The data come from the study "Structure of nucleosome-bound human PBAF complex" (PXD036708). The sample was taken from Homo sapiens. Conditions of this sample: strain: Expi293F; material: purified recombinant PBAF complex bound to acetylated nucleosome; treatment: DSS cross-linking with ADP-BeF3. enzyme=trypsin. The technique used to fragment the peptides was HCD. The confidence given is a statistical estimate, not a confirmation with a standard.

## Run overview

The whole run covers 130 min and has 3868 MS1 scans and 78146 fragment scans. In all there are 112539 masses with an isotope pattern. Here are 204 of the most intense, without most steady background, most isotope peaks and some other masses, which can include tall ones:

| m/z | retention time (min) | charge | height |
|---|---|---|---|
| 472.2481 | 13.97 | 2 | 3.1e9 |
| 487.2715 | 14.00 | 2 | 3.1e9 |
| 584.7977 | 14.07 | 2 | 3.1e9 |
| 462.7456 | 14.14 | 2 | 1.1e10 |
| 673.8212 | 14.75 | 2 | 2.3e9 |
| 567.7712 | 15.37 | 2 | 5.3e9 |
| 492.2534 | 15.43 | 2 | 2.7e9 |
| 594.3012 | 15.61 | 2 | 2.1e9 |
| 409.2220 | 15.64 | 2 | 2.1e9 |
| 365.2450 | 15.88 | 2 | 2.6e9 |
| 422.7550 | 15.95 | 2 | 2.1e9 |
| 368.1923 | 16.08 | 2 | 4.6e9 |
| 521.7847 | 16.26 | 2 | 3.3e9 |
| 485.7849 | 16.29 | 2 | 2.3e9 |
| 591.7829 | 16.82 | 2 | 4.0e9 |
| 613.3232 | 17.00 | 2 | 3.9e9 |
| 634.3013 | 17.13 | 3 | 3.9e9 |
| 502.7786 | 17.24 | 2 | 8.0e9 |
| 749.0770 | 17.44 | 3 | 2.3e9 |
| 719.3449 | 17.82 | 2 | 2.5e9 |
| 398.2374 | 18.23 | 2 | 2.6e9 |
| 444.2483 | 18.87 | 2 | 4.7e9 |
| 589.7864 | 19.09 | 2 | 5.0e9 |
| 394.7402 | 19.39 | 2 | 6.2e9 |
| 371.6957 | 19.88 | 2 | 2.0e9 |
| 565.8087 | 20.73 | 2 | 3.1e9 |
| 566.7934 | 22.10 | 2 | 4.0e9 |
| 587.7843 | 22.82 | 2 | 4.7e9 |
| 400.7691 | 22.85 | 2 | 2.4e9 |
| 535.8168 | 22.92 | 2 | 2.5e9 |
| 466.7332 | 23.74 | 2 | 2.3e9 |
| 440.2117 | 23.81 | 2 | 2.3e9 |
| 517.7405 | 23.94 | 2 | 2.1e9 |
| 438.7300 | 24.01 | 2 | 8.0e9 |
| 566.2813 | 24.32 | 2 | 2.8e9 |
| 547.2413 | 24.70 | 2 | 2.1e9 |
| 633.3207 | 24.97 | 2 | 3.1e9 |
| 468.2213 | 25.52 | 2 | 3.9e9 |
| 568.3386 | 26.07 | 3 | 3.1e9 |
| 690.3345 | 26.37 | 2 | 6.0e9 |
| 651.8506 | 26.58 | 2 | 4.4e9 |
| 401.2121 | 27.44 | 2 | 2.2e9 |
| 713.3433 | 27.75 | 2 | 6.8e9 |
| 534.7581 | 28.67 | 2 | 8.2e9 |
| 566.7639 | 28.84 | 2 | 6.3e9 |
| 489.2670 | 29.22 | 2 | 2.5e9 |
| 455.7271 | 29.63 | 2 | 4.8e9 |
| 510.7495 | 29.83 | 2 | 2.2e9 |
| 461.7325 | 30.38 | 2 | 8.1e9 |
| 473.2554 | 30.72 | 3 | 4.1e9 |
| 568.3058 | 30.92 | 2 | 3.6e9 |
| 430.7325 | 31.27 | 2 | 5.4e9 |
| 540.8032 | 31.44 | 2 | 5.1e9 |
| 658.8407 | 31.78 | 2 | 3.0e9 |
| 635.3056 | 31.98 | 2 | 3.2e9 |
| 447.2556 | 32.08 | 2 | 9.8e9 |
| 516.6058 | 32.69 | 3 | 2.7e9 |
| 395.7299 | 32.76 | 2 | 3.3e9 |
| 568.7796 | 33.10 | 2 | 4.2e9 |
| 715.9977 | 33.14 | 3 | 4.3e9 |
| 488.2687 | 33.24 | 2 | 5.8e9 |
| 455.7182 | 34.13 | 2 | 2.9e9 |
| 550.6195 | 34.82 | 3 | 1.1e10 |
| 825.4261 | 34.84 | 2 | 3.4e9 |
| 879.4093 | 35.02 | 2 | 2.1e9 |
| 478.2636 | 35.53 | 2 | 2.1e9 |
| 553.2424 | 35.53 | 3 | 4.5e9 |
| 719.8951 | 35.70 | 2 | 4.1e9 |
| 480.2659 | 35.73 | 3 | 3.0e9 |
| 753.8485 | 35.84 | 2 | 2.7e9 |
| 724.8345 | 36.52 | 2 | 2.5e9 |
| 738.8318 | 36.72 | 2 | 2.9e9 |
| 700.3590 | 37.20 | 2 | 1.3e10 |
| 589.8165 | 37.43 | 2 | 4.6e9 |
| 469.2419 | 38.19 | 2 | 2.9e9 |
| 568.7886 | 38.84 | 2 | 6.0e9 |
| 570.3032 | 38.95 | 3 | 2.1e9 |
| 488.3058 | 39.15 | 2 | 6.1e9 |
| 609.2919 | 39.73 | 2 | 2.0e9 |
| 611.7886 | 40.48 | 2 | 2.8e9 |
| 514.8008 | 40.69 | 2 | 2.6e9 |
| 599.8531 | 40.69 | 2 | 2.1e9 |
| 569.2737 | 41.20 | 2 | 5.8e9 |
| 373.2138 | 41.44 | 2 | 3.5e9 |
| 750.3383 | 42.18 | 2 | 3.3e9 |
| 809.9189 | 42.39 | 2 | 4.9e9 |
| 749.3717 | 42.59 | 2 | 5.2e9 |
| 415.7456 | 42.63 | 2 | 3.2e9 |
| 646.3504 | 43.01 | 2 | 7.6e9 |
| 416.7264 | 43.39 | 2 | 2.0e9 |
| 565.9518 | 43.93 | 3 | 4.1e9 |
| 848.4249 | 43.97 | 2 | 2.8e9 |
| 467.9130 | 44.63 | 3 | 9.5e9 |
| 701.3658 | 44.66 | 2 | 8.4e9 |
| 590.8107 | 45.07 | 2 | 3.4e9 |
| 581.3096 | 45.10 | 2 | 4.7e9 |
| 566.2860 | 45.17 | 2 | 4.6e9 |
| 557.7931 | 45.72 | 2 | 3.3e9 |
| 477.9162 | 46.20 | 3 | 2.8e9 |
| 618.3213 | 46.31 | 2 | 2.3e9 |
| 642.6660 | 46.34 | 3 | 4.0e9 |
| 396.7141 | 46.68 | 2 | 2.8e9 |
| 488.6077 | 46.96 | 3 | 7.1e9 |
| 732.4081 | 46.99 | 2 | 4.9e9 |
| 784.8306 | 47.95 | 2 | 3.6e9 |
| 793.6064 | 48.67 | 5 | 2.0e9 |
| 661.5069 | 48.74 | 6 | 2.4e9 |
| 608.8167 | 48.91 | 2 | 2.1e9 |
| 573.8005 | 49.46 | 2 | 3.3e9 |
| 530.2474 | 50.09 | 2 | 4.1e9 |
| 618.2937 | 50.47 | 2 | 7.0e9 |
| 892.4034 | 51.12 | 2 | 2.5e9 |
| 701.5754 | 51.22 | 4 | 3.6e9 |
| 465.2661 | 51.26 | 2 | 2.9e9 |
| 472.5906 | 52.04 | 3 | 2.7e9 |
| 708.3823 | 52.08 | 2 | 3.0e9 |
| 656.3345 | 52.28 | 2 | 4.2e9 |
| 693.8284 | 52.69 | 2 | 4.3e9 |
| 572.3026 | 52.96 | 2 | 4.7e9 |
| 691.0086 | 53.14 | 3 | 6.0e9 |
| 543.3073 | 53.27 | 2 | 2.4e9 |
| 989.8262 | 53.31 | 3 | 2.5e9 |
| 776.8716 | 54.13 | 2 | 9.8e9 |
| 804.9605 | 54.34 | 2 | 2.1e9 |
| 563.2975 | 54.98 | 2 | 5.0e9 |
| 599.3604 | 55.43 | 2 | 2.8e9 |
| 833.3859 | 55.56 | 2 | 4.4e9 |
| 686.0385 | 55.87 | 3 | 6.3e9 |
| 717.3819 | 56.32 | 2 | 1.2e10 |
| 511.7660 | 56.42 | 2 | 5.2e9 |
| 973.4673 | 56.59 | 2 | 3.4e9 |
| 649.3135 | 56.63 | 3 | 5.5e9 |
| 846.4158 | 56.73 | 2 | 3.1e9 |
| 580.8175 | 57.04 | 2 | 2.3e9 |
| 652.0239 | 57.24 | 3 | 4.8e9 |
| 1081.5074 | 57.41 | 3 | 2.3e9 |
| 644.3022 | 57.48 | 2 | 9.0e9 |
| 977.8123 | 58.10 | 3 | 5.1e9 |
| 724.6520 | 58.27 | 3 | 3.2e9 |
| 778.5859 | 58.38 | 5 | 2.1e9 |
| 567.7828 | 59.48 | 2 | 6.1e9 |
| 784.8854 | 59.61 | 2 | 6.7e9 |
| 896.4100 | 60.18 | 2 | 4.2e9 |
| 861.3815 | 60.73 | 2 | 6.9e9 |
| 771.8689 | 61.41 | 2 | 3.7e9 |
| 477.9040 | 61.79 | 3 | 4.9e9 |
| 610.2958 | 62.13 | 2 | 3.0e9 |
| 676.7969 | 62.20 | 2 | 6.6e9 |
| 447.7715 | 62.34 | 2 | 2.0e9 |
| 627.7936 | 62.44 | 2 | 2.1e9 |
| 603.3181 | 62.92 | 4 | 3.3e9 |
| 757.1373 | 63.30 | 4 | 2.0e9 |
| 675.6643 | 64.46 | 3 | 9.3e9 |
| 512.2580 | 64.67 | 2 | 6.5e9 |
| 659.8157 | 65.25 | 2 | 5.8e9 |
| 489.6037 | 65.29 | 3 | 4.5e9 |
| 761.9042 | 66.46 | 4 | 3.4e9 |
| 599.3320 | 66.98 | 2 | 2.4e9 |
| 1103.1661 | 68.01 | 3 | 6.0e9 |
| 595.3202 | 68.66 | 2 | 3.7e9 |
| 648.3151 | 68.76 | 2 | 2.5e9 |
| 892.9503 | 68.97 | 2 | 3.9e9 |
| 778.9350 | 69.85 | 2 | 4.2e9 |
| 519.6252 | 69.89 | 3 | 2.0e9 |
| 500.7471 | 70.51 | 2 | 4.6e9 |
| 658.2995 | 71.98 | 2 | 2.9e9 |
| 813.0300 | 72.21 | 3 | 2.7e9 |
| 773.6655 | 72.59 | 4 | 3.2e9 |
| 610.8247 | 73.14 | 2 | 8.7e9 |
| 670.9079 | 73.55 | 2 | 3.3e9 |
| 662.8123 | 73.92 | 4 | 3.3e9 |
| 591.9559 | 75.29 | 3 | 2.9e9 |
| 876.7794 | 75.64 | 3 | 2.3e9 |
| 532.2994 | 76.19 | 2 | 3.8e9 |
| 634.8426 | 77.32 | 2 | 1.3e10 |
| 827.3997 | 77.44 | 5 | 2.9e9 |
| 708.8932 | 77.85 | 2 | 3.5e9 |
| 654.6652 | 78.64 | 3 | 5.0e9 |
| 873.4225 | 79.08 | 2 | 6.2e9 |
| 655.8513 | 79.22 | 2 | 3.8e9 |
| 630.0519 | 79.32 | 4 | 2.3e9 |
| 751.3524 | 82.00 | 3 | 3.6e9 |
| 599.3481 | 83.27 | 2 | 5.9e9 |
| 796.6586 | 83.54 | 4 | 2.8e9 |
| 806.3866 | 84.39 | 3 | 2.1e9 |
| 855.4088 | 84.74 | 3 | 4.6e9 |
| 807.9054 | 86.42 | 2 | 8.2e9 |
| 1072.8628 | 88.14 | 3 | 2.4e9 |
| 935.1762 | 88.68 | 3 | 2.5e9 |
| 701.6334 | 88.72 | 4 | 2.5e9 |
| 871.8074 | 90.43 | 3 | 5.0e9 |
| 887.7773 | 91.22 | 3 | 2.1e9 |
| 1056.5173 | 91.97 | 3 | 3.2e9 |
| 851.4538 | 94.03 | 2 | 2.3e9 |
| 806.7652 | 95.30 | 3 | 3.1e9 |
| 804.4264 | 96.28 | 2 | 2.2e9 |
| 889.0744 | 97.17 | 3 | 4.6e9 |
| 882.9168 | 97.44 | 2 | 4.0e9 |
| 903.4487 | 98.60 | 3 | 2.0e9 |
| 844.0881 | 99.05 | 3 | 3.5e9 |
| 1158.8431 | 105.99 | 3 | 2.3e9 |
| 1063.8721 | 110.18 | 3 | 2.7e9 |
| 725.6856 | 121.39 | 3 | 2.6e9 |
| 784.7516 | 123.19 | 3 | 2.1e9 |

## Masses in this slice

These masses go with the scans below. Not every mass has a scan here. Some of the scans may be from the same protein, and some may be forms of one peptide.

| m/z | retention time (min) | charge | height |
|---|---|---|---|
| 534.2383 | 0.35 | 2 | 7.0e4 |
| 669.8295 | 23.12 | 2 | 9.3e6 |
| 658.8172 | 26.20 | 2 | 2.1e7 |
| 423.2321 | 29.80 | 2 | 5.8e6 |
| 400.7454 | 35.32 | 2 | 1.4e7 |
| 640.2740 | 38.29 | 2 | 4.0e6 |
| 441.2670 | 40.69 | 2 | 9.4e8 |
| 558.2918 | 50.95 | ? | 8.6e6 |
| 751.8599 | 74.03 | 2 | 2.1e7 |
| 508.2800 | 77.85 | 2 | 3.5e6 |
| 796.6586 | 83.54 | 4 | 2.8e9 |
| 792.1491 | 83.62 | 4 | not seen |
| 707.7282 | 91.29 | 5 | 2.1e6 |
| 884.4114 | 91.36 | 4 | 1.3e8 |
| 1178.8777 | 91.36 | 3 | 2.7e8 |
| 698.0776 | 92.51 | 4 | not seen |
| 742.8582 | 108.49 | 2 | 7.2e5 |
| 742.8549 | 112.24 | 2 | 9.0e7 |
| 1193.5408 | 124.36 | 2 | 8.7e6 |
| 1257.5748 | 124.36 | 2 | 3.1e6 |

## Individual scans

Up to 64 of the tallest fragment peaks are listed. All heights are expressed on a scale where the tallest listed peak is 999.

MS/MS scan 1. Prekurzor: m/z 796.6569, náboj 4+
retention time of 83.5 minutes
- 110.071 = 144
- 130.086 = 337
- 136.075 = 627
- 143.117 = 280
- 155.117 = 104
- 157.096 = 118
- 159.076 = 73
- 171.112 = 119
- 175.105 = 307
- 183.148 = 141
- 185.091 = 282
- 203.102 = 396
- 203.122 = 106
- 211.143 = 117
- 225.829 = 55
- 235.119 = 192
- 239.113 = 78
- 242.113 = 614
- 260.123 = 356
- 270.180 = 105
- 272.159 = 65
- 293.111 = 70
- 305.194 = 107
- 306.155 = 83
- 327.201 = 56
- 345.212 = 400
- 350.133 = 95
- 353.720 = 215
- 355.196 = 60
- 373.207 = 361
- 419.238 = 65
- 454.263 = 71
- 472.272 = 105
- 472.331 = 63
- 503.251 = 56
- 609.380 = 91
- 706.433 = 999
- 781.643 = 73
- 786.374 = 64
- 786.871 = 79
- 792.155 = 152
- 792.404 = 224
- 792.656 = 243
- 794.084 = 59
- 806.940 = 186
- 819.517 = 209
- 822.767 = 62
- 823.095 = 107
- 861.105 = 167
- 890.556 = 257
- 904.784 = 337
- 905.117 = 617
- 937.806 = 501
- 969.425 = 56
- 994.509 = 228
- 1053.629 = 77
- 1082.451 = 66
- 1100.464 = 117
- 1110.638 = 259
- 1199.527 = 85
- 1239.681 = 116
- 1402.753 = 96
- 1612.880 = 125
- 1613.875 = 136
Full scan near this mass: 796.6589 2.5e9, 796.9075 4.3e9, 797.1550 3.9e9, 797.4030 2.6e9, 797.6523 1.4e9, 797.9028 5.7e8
Proposed peptide: TTGIVMDSGDGVTHTVPIYEGYALPHAILR
Est. probability: 99%
Marked peaks:
* 706.433 = y6
* 136.075 = Y immonium
* 242.113 = b3-H2O
* 937.806 = y26^3
* 345.212 = a4
* 203.102 = b2
* 373.207 = b4
* 260.123 = b3
* 175.105 = a2
* 185.091 = b2-H2O
* 143.117 = internal GI-CO
* 1110.638 = y10
* 890.556 = y8
* 792.656 = precursor-NH3^4 iso1
* 994.509 = y28^3
* 792.404 = precursor-NH3^4
* 353.720 = y6^2
* 819.517 = y7
* 235.119 = internal PH
* 806.940 = y14^2
* 861.105 = y24^3
* 792.155 = precursor-H2O^4
* 110.071 = H immonium
* 183.148 = internal PI-CO
* 1613.875 = y14 iso1
* 1612.880 = y14
* 171.112 = internal GI
* 157.096 = internal GV
* 211.143 = internal PI
* 1239.681 = y11
* 305.194 = y5^2
* 823.095 = y23^3 iso1
* 472.272 = b5
* 270.180 = internal GIV
* 1402.753 = y12
* 350.133 = internal YEG
* 609.380 = y5
* 306.155 = internal PHA
* 786.871 = b16^2 iso1
* 239.113 = internal TH
* 159.076 = internal TG
* 454.263 = b5-H2O
* 293.111 = internal YE
* 272.159 = internal TGI
* 419.238 = internal ALPH
* 786.374 = b16^2
* 822.767 = y23^3
* 355.196 = b4-H2O
* 503.251 = internal PIYE

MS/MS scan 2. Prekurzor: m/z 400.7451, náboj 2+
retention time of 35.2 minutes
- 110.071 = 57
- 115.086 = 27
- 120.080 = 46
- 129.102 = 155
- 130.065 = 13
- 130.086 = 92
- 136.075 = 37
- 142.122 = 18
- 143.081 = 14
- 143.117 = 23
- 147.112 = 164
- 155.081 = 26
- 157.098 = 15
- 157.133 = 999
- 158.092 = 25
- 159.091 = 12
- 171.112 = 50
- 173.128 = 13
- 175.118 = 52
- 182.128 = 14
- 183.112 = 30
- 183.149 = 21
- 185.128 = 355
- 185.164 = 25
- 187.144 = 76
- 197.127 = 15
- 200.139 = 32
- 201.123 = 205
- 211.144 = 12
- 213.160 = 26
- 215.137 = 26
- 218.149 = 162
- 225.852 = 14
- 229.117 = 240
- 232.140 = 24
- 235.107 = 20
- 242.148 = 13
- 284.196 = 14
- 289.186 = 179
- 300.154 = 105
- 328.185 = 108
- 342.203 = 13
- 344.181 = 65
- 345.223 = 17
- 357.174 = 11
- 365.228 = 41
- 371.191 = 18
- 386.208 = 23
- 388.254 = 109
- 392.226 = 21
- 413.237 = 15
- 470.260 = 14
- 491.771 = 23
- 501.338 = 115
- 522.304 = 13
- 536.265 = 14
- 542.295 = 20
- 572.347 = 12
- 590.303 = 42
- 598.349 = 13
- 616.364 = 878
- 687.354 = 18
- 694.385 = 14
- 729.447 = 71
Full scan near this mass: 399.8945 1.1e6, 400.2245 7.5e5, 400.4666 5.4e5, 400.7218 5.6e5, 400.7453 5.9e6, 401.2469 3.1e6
Proposed peptide: ALDLVAAK
Est. probability: 99%
Marked peaks:
* 157.133 = a2
* 616.364 = y6
* 185.128 = b2
* 229.117 = internal LD
* 201.123 = y2-NH3
* 289.186 = y3
* 147.112 = y1
* 218.149 = y2
* 129.102 = y1-H2O
* 501.338 = y5
* 388.254 = y4
* 328.185 = internal DLV
* 300.154 = b3
* 130.086 = y1-NH3
* 729.447 = y7
* 171.112 = internal VA
* 365.228 = y7^2
* 200.139 = y2-H2O
* 115.086 = internal AA-CO
* 213.160 = internal LV
* 185.164 = internal LV-CO
* 143.117 = internal VA-CO
* 413.237 = b4
* 143.081 = internal AA
* 284.196 = internal LVA
* 598.349 = y6-H2O
* 242.148 = internal VAA
* 342.203 = internal LDL

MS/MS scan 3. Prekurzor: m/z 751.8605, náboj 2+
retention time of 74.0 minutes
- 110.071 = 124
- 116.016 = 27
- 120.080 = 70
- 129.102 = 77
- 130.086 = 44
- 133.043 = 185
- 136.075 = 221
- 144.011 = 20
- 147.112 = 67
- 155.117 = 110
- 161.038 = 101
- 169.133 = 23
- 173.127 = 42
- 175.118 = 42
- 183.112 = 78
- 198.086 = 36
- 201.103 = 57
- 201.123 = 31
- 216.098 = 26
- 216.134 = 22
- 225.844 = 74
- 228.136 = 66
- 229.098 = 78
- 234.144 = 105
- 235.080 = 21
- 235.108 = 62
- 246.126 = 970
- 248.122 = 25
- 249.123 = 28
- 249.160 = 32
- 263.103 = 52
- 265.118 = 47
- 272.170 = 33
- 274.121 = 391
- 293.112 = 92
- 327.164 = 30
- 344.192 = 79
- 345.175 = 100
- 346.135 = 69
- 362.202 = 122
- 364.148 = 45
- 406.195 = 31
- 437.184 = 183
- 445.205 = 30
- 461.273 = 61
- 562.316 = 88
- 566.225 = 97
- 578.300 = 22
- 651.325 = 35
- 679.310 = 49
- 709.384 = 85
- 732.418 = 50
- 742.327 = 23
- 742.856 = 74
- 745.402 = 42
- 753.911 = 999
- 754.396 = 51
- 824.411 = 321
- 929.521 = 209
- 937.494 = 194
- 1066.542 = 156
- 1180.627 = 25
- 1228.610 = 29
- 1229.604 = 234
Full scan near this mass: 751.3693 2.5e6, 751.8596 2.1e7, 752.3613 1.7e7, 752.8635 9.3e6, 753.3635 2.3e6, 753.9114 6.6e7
Proposed peptide: C[+57.0215]LYELN[+0.9840]FTVQSK
Est. probability: 99%
Marked peaks:
* 246.126 = a2
* 274.121 = b2
* 824.411 = y7
* 1229.604 = y10
* 136.075 = Y immonium
* 937.494 = y8
* 133.043 = a1
* 437.184 = b3
* 1066.542 = y9
* 362.202 = y3
* 234.144 = y2
* 345.175 = y3-NH3
* 566.225 = b4
* 293.112 = internal YE
* 562.316 = y5
* 709.384 = y6
* 344.192 = y3-H2O
* 183.112 = internal TV-H2O
* 129.102 = y1-H2O
* 742.856 = precursor-H2O^2
* 120.080 = F immonium
* 147.112 = y1
* 235.108 = internal N[+0.9840]F-CO
* 461.273 = y4
* 263.103 = internal N[+0.9840]F
* 679.310 = b5
* 265.118 = internal YE-CO
* 364.148 = internal N[+0.9840]FT
* 130.086 = y1-NH3
* 173.127 = internal TV-CO
* 198.086 = internal QS-H2O
* 406.195 = internal LYE
* 201.123 = internal TV
* 249.123 = internal FT
* 216.098 = internal QS
* 216.134 = y2-H2O

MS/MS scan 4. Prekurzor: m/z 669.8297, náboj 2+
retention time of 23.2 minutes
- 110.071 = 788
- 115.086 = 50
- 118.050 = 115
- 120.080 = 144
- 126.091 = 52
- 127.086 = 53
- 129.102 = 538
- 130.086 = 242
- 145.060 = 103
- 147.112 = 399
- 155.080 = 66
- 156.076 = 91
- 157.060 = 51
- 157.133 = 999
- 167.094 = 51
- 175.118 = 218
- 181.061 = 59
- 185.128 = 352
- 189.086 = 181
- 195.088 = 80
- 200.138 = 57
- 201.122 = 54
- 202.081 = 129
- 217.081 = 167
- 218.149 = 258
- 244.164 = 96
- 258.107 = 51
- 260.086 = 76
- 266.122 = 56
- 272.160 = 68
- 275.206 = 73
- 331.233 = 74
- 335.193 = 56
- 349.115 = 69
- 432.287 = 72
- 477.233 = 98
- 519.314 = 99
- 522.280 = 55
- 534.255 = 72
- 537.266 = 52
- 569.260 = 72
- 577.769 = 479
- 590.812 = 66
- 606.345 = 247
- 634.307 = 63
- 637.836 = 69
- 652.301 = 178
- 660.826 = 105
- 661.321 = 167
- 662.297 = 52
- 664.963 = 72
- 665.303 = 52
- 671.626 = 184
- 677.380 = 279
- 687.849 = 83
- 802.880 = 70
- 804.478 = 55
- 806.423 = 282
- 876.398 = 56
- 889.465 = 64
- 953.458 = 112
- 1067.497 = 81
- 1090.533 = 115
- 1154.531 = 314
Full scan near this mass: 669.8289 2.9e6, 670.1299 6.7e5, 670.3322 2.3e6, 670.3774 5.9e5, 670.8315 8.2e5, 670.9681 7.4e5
Proposed peptide: AISNM[+15.9949]EASSTLAK
Est. probability: 99%
Marked peaks:
* 157.133 = a2
* 129.102 = y1-H2O
* 577.769 = y11^2
* 147.112 = y1
* 185.128 = b2
* 1154.531 = y11
* 806.423 = y8
* 677.380 = y7
* 218.149 = y2
* 606.345 = y6
* 130.086 = y1-NH3
* 189.086 = internal ST
* 661.321 = precursor-NH3^2
* 202.081 = internal SN
* 1090.533 = y11-CH4SO
* 953.458 = y9
* 660.826 = precursor-H2O^2
* 519.314 = y5
* 477.233 = y9^2
* 244.164 = a3
* 1067.497 = y10
* 331.233 = y3
* 569.260 = y11-NH3^2
* 534.255 = y10^2
* 349.115 = internal SNM[+15.9949]
* 272.160 = b3
* 889.465 = y9-CH4SO
* 634.307 = y12^2
* 200.138 = y2-H2O
* 201.122 = y2-NH3

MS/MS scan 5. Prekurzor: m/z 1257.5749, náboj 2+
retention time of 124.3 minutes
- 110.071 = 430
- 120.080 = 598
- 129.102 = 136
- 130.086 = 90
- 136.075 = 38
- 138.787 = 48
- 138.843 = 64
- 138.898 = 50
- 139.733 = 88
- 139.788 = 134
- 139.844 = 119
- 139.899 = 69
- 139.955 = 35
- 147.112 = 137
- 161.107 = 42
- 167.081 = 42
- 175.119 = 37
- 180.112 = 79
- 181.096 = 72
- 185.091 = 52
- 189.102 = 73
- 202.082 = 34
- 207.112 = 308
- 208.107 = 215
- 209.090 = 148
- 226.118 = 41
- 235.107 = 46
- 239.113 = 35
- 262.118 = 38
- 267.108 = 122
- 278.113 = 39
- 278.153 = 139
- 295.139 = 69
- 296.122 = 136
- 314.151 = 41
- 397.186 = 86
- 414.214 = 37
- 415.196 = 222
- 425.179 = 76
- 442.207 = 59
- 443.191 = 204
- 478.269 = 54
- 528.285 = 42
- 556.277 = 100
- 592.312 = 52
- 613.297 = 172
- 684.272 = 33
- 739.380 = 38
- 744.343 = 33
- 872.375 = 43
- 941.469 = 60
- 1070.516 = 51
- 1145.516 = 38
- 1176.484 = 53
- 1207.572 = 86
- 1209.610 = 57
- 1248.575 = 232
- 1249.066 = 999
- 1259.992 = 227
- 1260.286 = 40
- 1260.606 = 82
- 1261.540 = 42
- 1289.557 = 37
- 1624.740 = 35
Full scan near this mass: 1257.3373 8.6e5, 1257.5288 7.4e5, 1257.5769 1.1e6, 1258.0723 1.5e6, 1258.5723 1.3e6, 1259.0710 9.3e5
Proposed peptide: QPSFLGMESC[+57.0215]GIHETTFNSIMK
Est. probability: 90%
Marked peaks:
* 1249.066 = precursor-NH3^2
* 120.080 = F immonium
* 110.071 = H immonium
* 207.112 = internal SF-CO
* 1248.575 = precursor-H2O^2
* 208.107 = b2-H2O
* 443.191 = b4-NH3
* 613.297 = b6-NH3
* 209.090 = b2-NH3
* 278.153 = y2
* 147.112 = y1
* 296.122 = b3-NH3
* 129.102 = y1-H2O
* 267.108 = internal HE
* 556.277 = b5-NH3
* 130.086 = y1-NH3
* 1207.572 = y10
* 295.139 = b3-H2O
* 941.469 = y8
* 442.207 = b4-H2O
* 478.269 = y4
* 1176.484 = b11-H2O
* 185.091 = internal PS
* 592.312 = y5
* 1070.516 = y9
* 235.107 = internal SF
* 167.081 = internal PS-H2O
* 226.118 = b2
* 739.380 = y6
* 262.118 = internal FN
* 1289.557 = b12-H2O
* 239.113 = internal HE-CO
* 1624.740 = y14
* 202.082 = internal NS
* 744.343 = b7-NH3

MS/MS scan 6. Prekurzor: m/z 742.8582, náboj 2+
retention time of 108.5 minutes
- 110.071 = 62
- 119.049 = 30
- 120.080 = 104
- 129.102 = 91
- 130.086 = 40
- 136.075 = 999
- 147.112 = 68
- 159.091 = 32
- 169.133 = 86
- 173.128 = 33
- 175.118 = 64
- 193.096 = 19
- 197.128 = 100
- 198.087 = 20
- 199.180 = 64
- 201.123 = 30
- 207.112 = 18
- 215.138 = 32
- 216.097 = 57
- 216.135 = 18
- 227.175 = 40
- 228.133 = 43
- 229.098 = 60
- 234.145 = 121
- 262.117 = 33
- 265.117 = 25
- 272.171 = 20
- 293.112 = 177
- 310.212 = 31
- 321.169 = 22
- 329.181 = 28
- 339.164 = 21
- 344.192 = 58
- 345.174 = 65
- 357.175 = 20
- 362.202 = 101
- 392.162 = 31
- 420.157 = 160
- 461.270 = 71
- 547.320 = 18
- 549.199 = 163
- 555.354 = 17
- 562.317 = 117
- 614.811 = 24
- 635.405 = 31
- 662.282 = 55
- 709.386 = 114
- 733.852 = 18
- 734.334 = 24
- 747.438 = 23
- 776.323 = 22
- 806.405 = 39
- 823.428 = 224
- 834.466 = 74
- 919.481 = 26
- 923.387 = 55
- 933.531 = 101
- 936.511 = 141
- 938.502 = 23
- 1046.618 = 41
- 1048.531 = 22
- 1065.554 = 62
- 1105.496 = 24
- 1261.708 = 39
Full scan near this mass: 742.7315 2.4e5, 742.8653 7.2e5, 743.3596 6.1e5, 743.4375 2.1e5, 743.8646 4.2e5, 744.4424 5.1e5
Relative to scan 3, this peptide measures about 18.00 Da lighter. Recurring here: scan 3's y1, y2, y3, y4, y5 and y6.
Proposed peptide: C[+39.9949]LYELNFTVQSK
Est. probability: 75%
Marked peaks:
* 136.075 = Y immonium
* 823.428 = y7
* 293.112 = internal YE
* 549.199 = b4
* 420.157 = b3
* 936.511 = y8
* 234.145 = y2
* 562.317 = y5
* 709.386 = y6
* 120.080 = F immonium
* 362.202 = y3
* 129.102 = y1-H2O
* 461.270 = y4
* 147.112 = y1
* 345.174 = y3-NH3
* 1065.554 = y9
* 229.098 = a2
* 344.192 = y3-H2O
* 216.097 = internal QS
* 662.282 = b5
* 923.387 = b7
* 228.133 = internal LN
* 130.086 = y1-NH3
* 806.405 = y7-NH3
* 173.128 = internal TV-CO
* 262.117 = internal NF
* 392.162 = a3
* 201.123 = internal TV
* 329.181 = internal TVQ
* 919.481 = y8-NH3
* 265.117 = internal YE-CO
* 1105.496 = b9-H2O
* 614.811 = y10^2
* 1048.531 = y9-NH3
* 776.323 = b6
* 339.164 = internal ELN-H2O
* 357.175 = internal ELN
* 198.087 = internal QS-H2O
* 216.135 = y2-H2O
* 733.852 = precursor-H2O^2

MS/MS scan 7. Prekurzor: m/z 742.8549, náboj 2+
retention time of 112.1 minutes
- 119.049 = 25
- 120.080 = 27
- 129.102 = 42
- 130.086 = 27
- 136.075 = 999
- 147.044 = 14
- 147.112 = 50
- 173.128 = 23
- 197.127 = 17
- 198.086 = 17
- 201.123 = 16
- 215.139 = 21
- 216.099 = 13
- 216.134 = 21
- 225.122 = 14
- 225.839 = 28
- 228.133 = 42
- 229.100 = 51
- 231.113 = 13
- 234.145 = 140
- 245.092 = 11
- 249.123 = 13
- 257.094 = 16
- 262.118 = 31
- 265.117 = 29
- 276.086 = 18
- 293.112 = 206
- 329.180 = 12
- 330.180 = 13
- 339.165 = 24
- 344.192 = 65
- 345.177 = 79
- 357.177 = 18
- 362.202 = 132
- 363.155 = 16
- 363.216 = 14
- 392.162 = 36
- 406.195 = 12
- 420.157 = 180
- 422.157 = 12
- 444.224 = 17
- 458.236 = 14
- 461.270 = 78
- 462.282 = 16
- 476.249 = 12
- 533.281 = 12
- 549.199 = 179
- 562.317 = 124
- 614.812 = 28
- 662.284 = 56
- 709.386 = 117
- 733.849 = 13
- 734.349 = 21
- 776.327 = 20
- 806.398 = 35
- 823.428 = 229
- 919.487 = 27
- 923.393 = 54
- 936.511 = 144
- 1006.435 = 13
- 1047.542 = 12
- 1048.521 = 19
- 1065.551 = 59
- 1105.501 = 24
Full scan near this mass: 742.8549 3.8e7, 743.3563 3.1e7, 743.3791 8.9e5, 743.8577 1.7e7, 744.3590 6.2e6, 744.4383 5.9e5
Relative to scan 3, this peptide measures about 18.01 Da lighter. Recurring here: that scan's y1, y2, y3, y4, y5 and y6.
Proposed peptide: C[+39.9949]LYELNFTVQSK
Est. probability: 75%
Marked peaks:
* 136.075 = Y immonium
* 823.428 = y7
* 293.112 = internal YE
* 420.157 = b3
* 549.199 = b4
* 936.511 = y8
* 234.145 = y2
* 362.202 = y3
* 562.317 = y5
* 709.386 = y6
* 345.177 = y3-NH3
* 461.270 = y4
* 344.192 = y3-H2O
* 1065.551 = y9
* 662.284 = b5
* 923.393 = b7
* 229.100 = a2
* 147.112 = y1
* 228.133 = internal LN
* 129.102 = y1-H2O
* 392.162 = a3
* 806.398 = y7-NH3
* 262.118 = internal NF
* 265.117 = internal YE-CO
* 614.812 = y10^2
* 120.080 = F immonium
* 130.086 = y1-NH3
* 919.487 = y8-NH3
* 339.165 = internal ELN-H2O
* 1105.501 = b9-H2O
* 173.128 = internal TV-CO
* 216.134 = y2-H2O
* 734.349 = precursor-NH3^2
* 776.327 = b6
* 1048.521 = y9-NH3
* 357.177 = internal ELN
* 198.086 = internal QS-H2O
* 201.123 = internal TV
* 257.094 = b2
* 1006.435 = b8-H2O
* 733.849 = precursor-H2O^2
* 249.123 = internal FT
* 216.099 = internal QS
* 231.113 = internal FT-H2O
* 329.180 = internal TVQ
* 533.281 = y9^2
* 406.195 = internal LYE
* 476.249 = internal LNFT
* 1047.542 = y9-H2O

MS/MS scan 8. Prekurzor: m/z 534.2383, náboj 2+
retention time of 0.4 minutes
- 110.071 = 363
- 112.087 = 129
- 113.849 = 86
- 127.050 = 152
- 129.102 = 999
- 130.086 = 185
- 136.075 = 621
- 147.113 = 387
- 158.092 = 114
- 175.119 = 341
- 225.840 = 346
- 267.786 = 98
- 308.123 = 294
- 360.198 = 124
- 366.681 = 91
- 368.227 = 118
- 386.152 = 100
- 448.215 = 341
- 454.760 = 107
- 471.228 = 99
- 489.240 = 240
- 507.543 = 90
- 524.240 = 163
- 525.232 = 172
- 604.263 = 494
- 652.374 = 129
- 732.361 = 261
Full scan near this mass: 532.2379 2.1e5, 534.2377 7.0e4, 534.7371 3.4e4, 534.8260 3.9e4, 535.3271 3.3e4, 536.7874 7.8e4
Proposed peptide: no reliable match

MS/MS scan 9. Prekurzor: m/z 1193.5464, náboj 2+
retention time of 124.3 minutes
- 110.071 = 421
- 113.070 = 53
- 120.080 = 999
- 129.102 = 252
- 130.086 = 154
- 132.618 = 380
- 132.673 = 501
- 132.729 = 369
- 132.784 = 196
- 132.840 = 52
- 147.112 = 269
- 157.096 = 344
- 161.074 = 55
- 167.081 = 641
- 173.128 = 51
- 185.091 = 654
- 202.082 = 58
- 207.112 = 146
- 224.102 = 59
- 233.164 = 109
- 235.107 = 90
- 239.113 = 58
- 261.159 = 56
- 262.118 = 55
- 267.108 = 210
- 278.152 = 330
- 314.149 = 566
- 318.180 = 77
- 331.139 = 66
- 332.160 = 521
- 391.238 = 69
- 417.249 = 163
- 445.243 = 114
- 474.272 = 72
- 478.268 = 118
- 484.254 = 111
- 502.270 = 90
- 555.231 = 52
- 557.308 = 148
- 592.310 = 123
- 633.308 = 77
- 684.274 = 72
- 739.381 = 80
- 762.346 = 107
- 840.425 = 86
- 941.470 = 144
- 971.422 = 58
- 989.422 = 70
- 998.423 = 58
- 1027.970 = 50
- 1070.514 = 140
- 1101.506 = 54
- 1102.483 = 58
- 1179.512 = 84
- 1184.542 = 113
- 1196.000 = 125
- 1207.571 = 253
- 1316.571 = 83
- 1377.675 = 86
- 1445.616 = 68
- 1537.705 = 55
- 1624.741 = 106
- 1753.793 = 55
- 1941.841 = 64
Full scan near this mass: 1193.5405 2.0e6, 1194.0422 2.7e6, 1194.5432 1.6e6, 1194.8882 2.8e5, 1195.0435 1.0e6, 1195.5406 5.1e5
Relative to scan 5, this peptide measures about 128.06 Da lighter. The two peak together, so the shorter may have broken off the longer in the ion source. Shared peaks include that scan's y2, y4, y5, y6, y8, y9, y10 and y14.
Proposed peptide: PSFLGMESC[+57.0215]GIHETTFNSIMK
Est. probability: 99%
Marked peaks:
* 120.080 = F immonium
* 185.091 = b2
* 167.081 = b2-H2O
* 314.149 = b3-H2O
* 332.160 = b3
* 110.071 = H immonium
* 157.096 = a2
* 278.152 = y2
* 147.112 = y1
* 1207.571 = y10
* 129.102 = y1-H2O
* 267.108 = internal HE
* 417.249 = a4
* 130.086 = y1-NH3
* 207.112 = internal SF-CO
* 941.470 = y8
* 1070.514 = y9
* 592.310 = y5
* 478.268 = y4
* 445.243 = b4
* 1184.542 = precursor-H2O^2
* 484.254 = b5-H2O
* 233.164 = internal FL-CO
* 762.346 = b7
* 1624.741 = y14
* 235.107 = internal SF
* 840.425 = y7
* 1377.675 = y12
* 1179.512 = b11
* 1316.571 = b12
* 739.381 = y6
* 633.308 = b6
* 318.180 = internal FLG
* 989.422 = b18-H2O^2
* 391.238 = y3
* 1445.616 = b13
* 1941.841 = y17
* 998.423 = b18^2
* 239.113 = internal HE-CO
* 971.422 = y17^2
* 202.082 = internal NS
* 261.159 = internal FL
* 1537.705 = y13
* 1753.793 = y15
* 262.118 = internal FN
* 1101.506 = y19^2
* 1027.970 = y18^2

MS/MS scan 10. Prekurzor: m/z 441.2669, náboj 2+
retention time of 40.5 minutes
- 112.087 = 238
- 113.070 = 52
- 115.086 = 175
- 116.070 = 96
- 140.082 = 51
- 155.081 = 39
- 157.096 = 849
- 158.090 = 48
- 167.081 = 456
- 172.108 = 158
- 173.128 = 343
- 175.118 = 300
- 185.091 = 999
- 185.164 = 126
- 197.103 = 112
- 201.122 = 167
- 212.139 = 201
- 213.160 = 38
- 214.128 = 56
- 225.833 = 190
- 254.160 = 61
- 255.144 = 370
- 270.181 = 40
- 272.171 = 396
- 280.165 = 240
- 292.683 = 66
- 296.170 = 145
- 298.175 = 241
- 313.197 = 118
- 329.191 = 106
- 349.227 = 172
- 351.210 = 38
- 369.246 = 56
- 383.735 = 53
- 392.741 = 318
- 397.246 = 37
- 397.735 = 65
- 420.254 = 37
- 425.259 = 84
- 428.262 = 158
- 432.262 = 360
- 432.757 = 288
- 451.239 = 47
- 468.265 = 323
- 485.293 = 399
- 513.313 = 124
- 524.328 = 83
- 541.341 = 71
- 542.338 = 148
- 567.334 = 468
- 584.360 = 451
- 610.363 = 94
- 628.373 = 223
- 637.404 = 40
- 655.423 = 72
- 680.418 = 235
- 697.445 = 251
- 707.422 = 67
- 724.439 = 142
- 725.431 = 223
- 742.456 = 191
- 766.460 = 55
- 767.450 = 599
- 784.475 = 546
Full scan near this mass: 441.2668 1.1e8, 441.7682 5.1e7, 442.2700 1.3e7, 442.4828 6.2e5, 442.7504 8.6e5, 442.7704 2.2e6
Proposed peptide: RPPVSGLR
Est. probability: 60%
Marked peaks:
* 432.262 = y4
* 175.118 = y1
* 432.757 = precursor-NH3^2
* 112.087 = R-NH3 immonium
* 725.431 = y7
* 628.373 = y6
* 513.313 = y5-H2O
* 610.363 = y6-H2O
* 707.422 = b7
* 254.160 = b2
* 158.090 = y1-NH3
* 351.210 = b3

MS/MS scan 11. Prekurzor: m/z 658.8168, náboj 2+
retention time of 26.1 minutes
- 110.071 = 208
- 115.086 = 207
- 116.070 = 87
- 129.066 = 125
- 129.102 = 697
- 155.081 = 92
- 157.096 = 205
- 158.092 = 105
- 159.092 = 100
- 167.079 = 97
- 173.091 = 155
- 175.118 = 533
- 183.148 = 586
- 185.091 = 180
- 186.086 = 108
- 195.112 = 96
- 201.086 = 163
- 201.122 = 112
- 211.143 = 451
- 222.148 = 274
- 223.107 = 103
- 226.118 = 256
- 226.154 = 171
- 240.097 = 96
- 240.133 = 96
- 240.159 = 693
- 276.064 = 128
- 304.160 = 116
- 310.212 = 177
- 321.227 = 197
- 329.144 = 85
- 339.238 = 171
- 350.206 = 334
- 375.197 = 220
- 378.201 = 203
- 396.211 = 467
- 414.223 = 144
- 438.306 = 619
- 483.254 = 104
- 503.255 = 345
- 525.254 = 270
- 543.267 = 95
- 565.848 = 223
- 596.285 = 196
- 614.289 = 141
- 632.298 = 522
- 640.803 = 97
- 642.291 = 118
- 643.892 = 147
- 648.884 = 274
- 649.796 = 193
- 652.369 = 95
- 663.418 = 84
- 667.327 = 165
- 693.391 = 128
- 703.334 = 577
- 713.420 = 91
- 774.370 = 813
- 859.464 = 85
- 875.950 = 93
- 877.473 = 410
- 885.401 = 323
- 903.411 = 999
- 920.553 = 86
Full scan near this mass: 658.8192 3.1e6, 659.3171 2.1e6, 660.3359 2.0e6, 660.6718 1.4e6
Proposed peptide: QEARRDEGEAR
Est. probability: 50%
Marked peaks:
* 175.118 = y1
* 885.401 = b7
* 375.197 = y3
* 158.092 = y1-NH3
* 240.097 = b2-H2O
* 329.144 = b3

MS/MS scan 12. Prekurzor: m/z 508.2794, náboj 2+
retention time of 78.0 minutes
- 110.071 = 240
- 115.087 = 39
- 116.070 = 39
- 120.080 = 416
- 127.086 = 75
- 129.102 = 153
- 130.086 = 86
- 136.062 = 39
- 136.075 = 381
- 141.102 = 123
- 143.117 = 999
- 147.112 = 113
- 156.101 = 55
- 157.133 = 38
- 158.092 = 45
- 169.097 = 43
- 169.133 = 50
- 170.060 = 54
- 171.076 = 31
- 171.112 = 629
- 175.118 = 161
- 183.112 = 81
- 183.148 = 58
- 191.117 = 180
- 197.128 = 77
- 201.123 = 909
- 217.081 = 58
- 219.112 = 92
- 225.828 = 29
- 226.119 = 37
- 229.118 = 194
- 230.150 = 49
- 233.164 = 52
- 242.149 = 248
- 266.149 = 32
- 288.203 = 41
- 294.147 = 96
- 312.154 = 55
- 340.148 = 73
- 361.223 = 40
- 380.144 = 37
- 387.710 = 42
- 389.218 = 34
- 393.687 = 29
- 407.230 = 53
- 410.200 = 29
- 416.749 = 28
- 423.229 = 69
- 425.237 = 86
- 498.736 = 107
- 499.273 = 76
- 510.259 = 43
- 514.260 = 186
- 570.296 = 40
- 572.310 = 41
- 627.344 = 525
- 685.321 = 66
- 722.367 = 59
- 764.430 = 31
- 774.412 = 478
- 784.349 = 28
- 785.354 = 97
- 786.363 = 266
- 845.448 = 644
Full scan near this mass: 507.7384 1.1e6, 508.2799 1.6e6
Proposed peptide: unidentified

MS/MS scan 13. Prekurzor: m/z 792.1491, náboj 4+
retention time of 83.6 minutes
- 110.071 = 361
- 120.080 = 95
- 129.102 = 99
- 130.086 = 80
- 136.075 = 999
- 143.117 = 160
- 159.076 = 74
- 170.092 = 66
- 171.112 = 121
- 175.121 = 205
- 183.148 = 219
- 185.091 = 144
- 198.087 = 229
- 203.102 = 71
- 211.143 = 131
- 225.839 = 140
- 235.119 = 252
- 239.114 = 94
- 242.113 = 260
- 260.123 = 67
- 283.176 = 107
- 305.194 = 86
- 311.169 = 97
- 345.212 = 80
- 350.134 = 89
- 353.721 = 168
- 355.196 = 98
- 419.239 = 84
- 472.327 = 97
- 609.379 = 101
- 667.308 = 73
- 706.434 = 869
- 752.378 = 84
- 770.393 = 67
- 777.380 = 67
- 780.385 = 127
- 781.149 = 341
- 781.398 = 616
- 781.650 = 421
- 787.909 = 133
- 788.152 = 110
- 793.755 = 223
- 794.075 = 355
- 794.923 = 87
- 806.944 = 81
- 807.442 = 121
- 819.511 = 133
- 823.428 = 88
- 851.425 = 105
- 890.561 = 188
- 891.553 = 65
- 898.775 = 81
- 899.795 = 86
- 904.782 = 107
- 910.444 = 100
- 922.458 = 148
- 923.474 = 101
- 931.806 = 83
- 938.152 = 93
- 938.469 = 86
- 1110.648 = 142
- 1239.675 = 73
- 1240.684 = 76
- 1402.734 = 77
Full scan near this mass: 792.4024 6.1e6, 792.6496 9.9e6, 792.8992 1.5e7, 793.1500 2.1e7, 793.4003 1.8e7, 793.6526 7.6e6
Proposed peptide: no reliable match

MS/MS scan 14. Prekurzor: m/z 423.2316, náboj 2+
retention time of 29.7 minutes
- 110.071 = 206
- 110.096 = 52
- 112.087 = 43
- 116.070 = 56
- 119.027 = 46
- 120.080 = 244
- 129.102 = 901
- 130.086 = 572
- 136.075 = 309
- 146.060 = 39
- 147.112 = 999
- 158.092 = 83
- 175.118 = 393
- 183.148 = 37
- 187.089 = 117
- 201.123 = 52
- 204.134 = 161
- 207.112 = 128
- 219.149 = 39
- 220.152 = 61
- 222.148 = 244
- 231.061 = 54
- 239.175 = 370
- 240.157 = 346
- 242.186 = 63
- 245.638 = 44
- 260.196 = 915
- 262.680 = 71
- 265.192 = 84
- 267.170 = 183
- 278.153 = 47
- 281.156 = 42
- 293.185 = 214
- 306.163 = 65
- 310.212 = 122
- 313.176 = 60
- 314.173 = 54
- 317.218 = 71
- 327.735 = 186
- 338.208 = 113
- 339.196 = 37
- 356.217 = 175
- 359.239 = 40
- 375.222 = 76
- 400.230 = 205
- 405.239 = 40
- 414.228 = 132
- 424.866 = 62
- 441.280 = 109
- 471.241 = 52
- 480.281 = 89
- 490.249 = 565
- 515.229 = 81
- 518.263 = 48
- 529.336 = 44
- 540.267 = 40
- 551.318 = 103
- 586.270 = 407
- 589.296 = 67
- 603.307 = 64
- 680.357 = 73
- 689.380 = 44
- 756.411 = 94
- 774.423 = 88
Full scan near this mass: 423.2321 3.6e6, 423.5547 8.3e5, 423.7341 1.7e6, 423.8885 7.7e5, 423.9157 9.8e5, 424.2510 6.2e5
Proposed peptide: ILEDDLK
Est. probability: 50%
Marked peaks:
* 147.112 = y1
* 260.196 = y2
* 129.102 = y1-H2O
* 130.086 = y1-NH3
* 490.249 = y4
* 586.270 = b5
* 356.217 = b3
* 414.228 = precursor-H2O^2
* 338.208 = b3-H2O
* 375.222 = y3
* 242.186 = y2-H2O
* 471.241 = b4

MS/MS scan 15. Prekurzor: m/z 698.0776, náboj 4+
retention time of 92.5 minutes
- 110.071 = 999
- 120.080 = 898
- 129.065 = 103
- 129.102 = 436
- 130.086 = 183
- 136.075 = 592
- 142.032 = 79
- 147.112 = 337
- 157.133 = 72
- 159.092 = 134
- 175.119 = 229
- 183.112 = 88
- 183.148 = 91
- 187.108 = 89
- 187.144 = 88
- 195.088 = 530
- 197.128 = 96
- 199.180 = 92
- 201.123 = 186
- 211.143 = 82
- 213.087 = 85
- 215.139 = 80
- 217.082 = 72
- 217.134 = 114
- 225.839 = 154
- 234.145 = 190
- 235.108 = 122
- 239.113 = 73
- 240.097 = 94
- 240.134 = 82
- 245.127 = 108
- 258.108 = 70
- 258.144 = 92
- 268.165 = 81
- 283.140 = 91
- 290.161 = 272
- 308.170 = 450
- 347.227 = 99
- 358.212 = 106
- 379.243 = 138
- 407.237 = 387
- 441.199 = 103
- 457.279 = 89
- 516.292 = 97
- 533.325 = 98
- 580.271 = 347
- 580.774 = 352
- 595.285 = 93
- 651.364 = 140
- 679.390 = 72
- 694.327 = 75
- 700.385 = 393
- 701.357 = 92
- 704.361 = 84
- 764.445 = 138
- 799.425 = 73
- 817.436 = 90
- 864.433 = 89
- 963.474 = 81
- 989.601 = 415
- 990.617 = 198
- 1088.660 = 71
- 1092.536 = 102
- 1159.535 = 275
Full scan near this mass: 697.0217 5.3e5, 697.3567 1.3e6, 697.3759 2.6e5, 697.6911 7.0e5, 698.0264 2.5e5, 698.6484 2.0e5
Proposed peptide: unassigned

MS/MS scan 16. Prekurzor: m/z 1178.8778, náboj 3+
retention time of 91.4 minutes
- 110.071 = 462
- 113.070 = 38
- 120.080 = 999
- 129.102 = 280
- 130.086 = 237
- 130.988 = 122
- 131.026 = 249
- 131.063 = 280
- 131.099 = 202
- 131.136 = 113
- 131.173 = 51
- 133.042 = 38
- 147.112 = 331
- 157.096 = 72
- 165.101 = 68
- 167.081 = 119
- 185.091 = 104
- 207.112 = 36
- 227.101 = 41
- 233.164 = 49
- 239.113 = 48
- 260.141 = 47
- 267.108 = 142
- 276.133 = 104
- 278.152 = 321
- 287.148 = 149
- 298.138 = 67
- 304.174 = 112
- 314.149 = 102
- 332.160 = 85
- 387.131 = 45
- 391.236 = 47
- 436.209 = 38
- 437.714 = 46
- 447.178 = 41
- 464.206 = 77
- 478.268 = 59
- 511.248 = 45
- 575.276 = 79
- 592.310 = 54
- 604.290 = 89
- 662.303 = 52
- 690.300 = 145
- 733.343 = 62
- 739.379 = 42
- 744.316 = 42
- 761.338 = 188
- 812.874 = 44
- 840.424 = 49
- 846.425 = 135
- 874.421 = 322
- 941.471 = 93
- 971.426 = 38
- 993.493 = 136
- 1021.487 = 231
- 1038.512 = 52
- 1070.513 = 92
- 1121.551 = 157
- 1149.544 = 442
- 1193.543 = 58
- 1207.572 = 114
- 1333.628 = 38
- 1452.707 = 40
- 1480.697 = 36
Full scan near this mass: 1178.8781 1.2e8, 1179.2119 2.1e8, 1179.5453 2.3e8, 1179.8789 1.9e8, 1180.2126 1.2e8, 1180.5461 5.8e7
Relative to scan 5, this peptide measures about 1020.48 Da heavier. Recurring here: scan 5's y1, y2, y4, y5, y6, y8, y9 and y10.
Proposed peptide: FRC[+57.0215]PEALFQPSFLGMESC[+57.0215]GIHETTFNSIMK
Est. probability: 99%
Marked peaks:
* 120.080 = F immonium
* 110.071 = H immonium
* 1149.544 = b9
* 147.112 = y1
* 874.421 = b7
* 278.152 = y2
* 129.102 = y1-H2O
* 130.086 = y1-NH3
* 1021.487 = b8
* 761.338 = b6
* 1121.551 = a9
* 287.148 = b2-NH3
* 690.300 = b5
* 267.108 = internal HE
* 993.493 = a8
* 846.425 = a7
* 167.081 = internal PS-H2O
* 1207.572 = y10
* 304.174 = b2
* 185.091 = internal PS
* 276.133 = internal FQ
* 314.149 = internal PSF-H2O
* 941.471 = y8
* 1070.513 = y9
* 604.290 = y10^2
* 332.160 = internal PSF
* 575.276 = b9^2
* 464.206 = b3
* 157.096 = internal PS-CO
* 298.138 = internal PEA
* 733.343 = a6
* 478.268 = y4
* 1193.543 = y21^2
* 592.310 = y5
* 662.303 = a5
* 840.424 = y7
* 239.113 = internal HE-CO
* 391.236 = y3
* 260.141 = y2-H2O
* 437.714 = b7^2
* 511.248 = b8^2
* 387.131 = internal C[+57.0215]PE
* 812.874 = y14^2
* 739.379 = y6
* 744.316 = b6-NH3
* 447.178 = b3-NH3
* 227.101 = internal PE
* 1452.707 = a12
* 436.209 = a3
* 1333.628 = b11
* 133.042 = C(cam) immonium
* 971.426 = y17^2
* 1480.697 = b12

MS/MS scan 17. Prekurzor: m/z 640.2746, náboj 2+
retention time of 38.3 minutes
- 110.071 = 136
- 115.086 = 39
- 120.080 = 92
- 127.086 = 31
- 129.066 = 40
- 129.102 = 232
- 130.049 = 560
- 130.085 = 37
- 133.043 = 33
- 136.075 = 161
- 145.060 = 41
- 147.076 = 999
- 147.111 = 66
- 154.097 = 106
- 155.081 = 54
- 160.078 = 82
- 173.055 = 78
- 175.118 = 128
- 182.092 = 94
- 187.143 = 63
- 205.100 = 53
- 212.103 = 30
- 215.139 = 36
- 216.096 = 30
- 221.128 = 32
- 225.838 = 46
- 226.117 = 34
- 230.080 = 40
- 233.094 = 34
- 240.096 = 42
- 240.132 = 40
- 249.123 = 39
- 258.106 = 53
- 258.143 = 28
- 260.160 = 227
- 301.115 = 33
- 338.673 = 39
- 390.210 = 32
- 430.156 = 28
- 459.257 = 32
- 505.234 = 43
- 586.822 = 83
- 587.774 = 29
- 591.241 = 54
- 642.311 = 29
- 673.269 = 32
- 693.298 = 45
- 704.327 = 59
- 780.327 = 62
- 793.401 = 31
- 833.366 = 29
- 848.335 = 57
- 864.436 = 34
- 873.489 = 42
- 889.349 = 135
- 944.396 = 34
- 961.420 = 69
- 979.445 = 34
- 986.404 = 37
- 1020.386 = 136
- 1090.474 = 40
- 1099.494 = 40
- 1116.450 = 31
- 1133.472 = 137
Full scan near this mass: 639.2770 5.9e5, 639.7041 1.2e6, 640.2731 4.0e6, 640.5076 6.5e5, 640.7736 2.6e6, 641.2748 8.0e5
Proposed peptide: [+43.0058]-EQEKDSEMLQ
Est. probability: 90%
Marked peaks:
* 147.076 = y1
* 130.049 = y1-NH3
* 260.160 = y2
* 1133.472 = b9
* 1020.386 = b8
* 889.349 = b7
* 173.055 = b1
* 961.420 = y8-H2O
* 258.106 = internal QE
* 240.096 = internal QE-H2O
* 145.060 = a1
* 129.066 = y1-H2O
* 1090.474 = y9-NH3
* 240.132 = internal EK-H2O
* 979.445 = y8
* 301.115 = b2
* 673.269 = b5
* 1116.450 = b9-NH3
* 833.366 = y7-NH3
* 258.143 = internal EK
* 430.156 = b3

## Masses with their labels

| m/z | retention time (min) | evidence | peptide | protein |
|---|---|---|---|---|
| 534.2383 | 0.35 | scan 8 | unlabelled | - |
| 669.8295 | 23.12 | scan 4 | AISNM[+15.9949]EASSTLAK | ARID2 |
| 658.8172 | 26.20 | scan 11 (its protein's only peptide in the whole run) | QEARRDEGEAR (uncertain) | NRIP2, if the peptide is right (rests on one peptide) |
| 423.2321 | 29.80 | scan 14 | ILEDDLK (uncertain) | - |
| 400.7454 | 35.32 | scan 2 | ALDLVAAK | PSMD3 |
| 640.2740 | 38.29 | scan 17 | [+43.0058]-EQEKDSEMLQ | ARID2 |
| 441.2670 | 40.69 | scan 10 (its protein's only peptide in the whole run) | RPPVSGLR (uncertain) | APC2, if the peptide is right (rests on one peptide) |
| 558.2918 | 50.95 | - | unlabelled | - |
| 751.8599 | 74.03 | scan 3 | C[+57.0215]LYELN[+0.9840]FTVQSK | ARID2 |
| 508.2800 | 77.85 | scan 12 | unlabelled | - |
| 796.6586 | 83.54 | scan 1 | TTGIVMDSGDGVTHTVPIYEGYALPHAILR | ACTG1 (or a close relative) |
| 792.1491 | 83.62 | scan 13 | unlabelled | - |
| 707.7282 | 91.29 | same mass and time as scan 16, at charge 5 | FRC[+57.0215]PEALFQPSFLGMESC[+57.0215]GIHETTFNSIMK | ACTG1 (or a close relative) |
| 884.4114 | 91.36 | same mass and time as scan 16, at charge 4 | FRC[+57.0215]PEALFQPSFLGMESC[+57.0215]GIHETTFNSIMK | ACTG1 (or a close relative) |
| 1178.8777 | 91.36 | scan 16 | FRC[+57.0215]PEALFQPSFLGMESC[+57.0215]GIHETTFNSIMK | ACTG1 (or a close relative) |
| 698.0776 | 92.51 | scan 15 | unlabelled | - |
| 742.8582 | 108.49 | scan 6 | C[+39.9949]LYELNFTVQSK (uncertain) | ARID2, if the peptide is right |
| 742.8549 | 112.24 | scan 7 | C[+39.9949]LYELNFTVQSK (uncertain) | ARID2, if the peptide is right |
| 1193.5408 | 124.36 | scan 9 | PSFLGMESC[+57.0215]GIHETTFNSIMK | ACTG1 (or a close relative) |
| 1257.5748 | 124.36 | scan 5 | QPSFLGMESC[+57.0215]GIHETTFNSIMK | ACTG1 (or a close relative) |

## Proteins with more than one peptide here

- Scans 1, 5, 9 and 16: 4 peptides of Actin, cytoplasmic 2 (ACTG1, P63261). These scans cover residues 148-177 and 255-284 of its 375 residues. Each could also come from a close relative.
- Scans 3, 4 and 17: 3 peptides of AT-rich interactive domain-containing protein 2 (ARID2, Q68CP9). These scans cover residues 1801-1835 of its 1835 residues. Scans 6 and 7 may belong here too.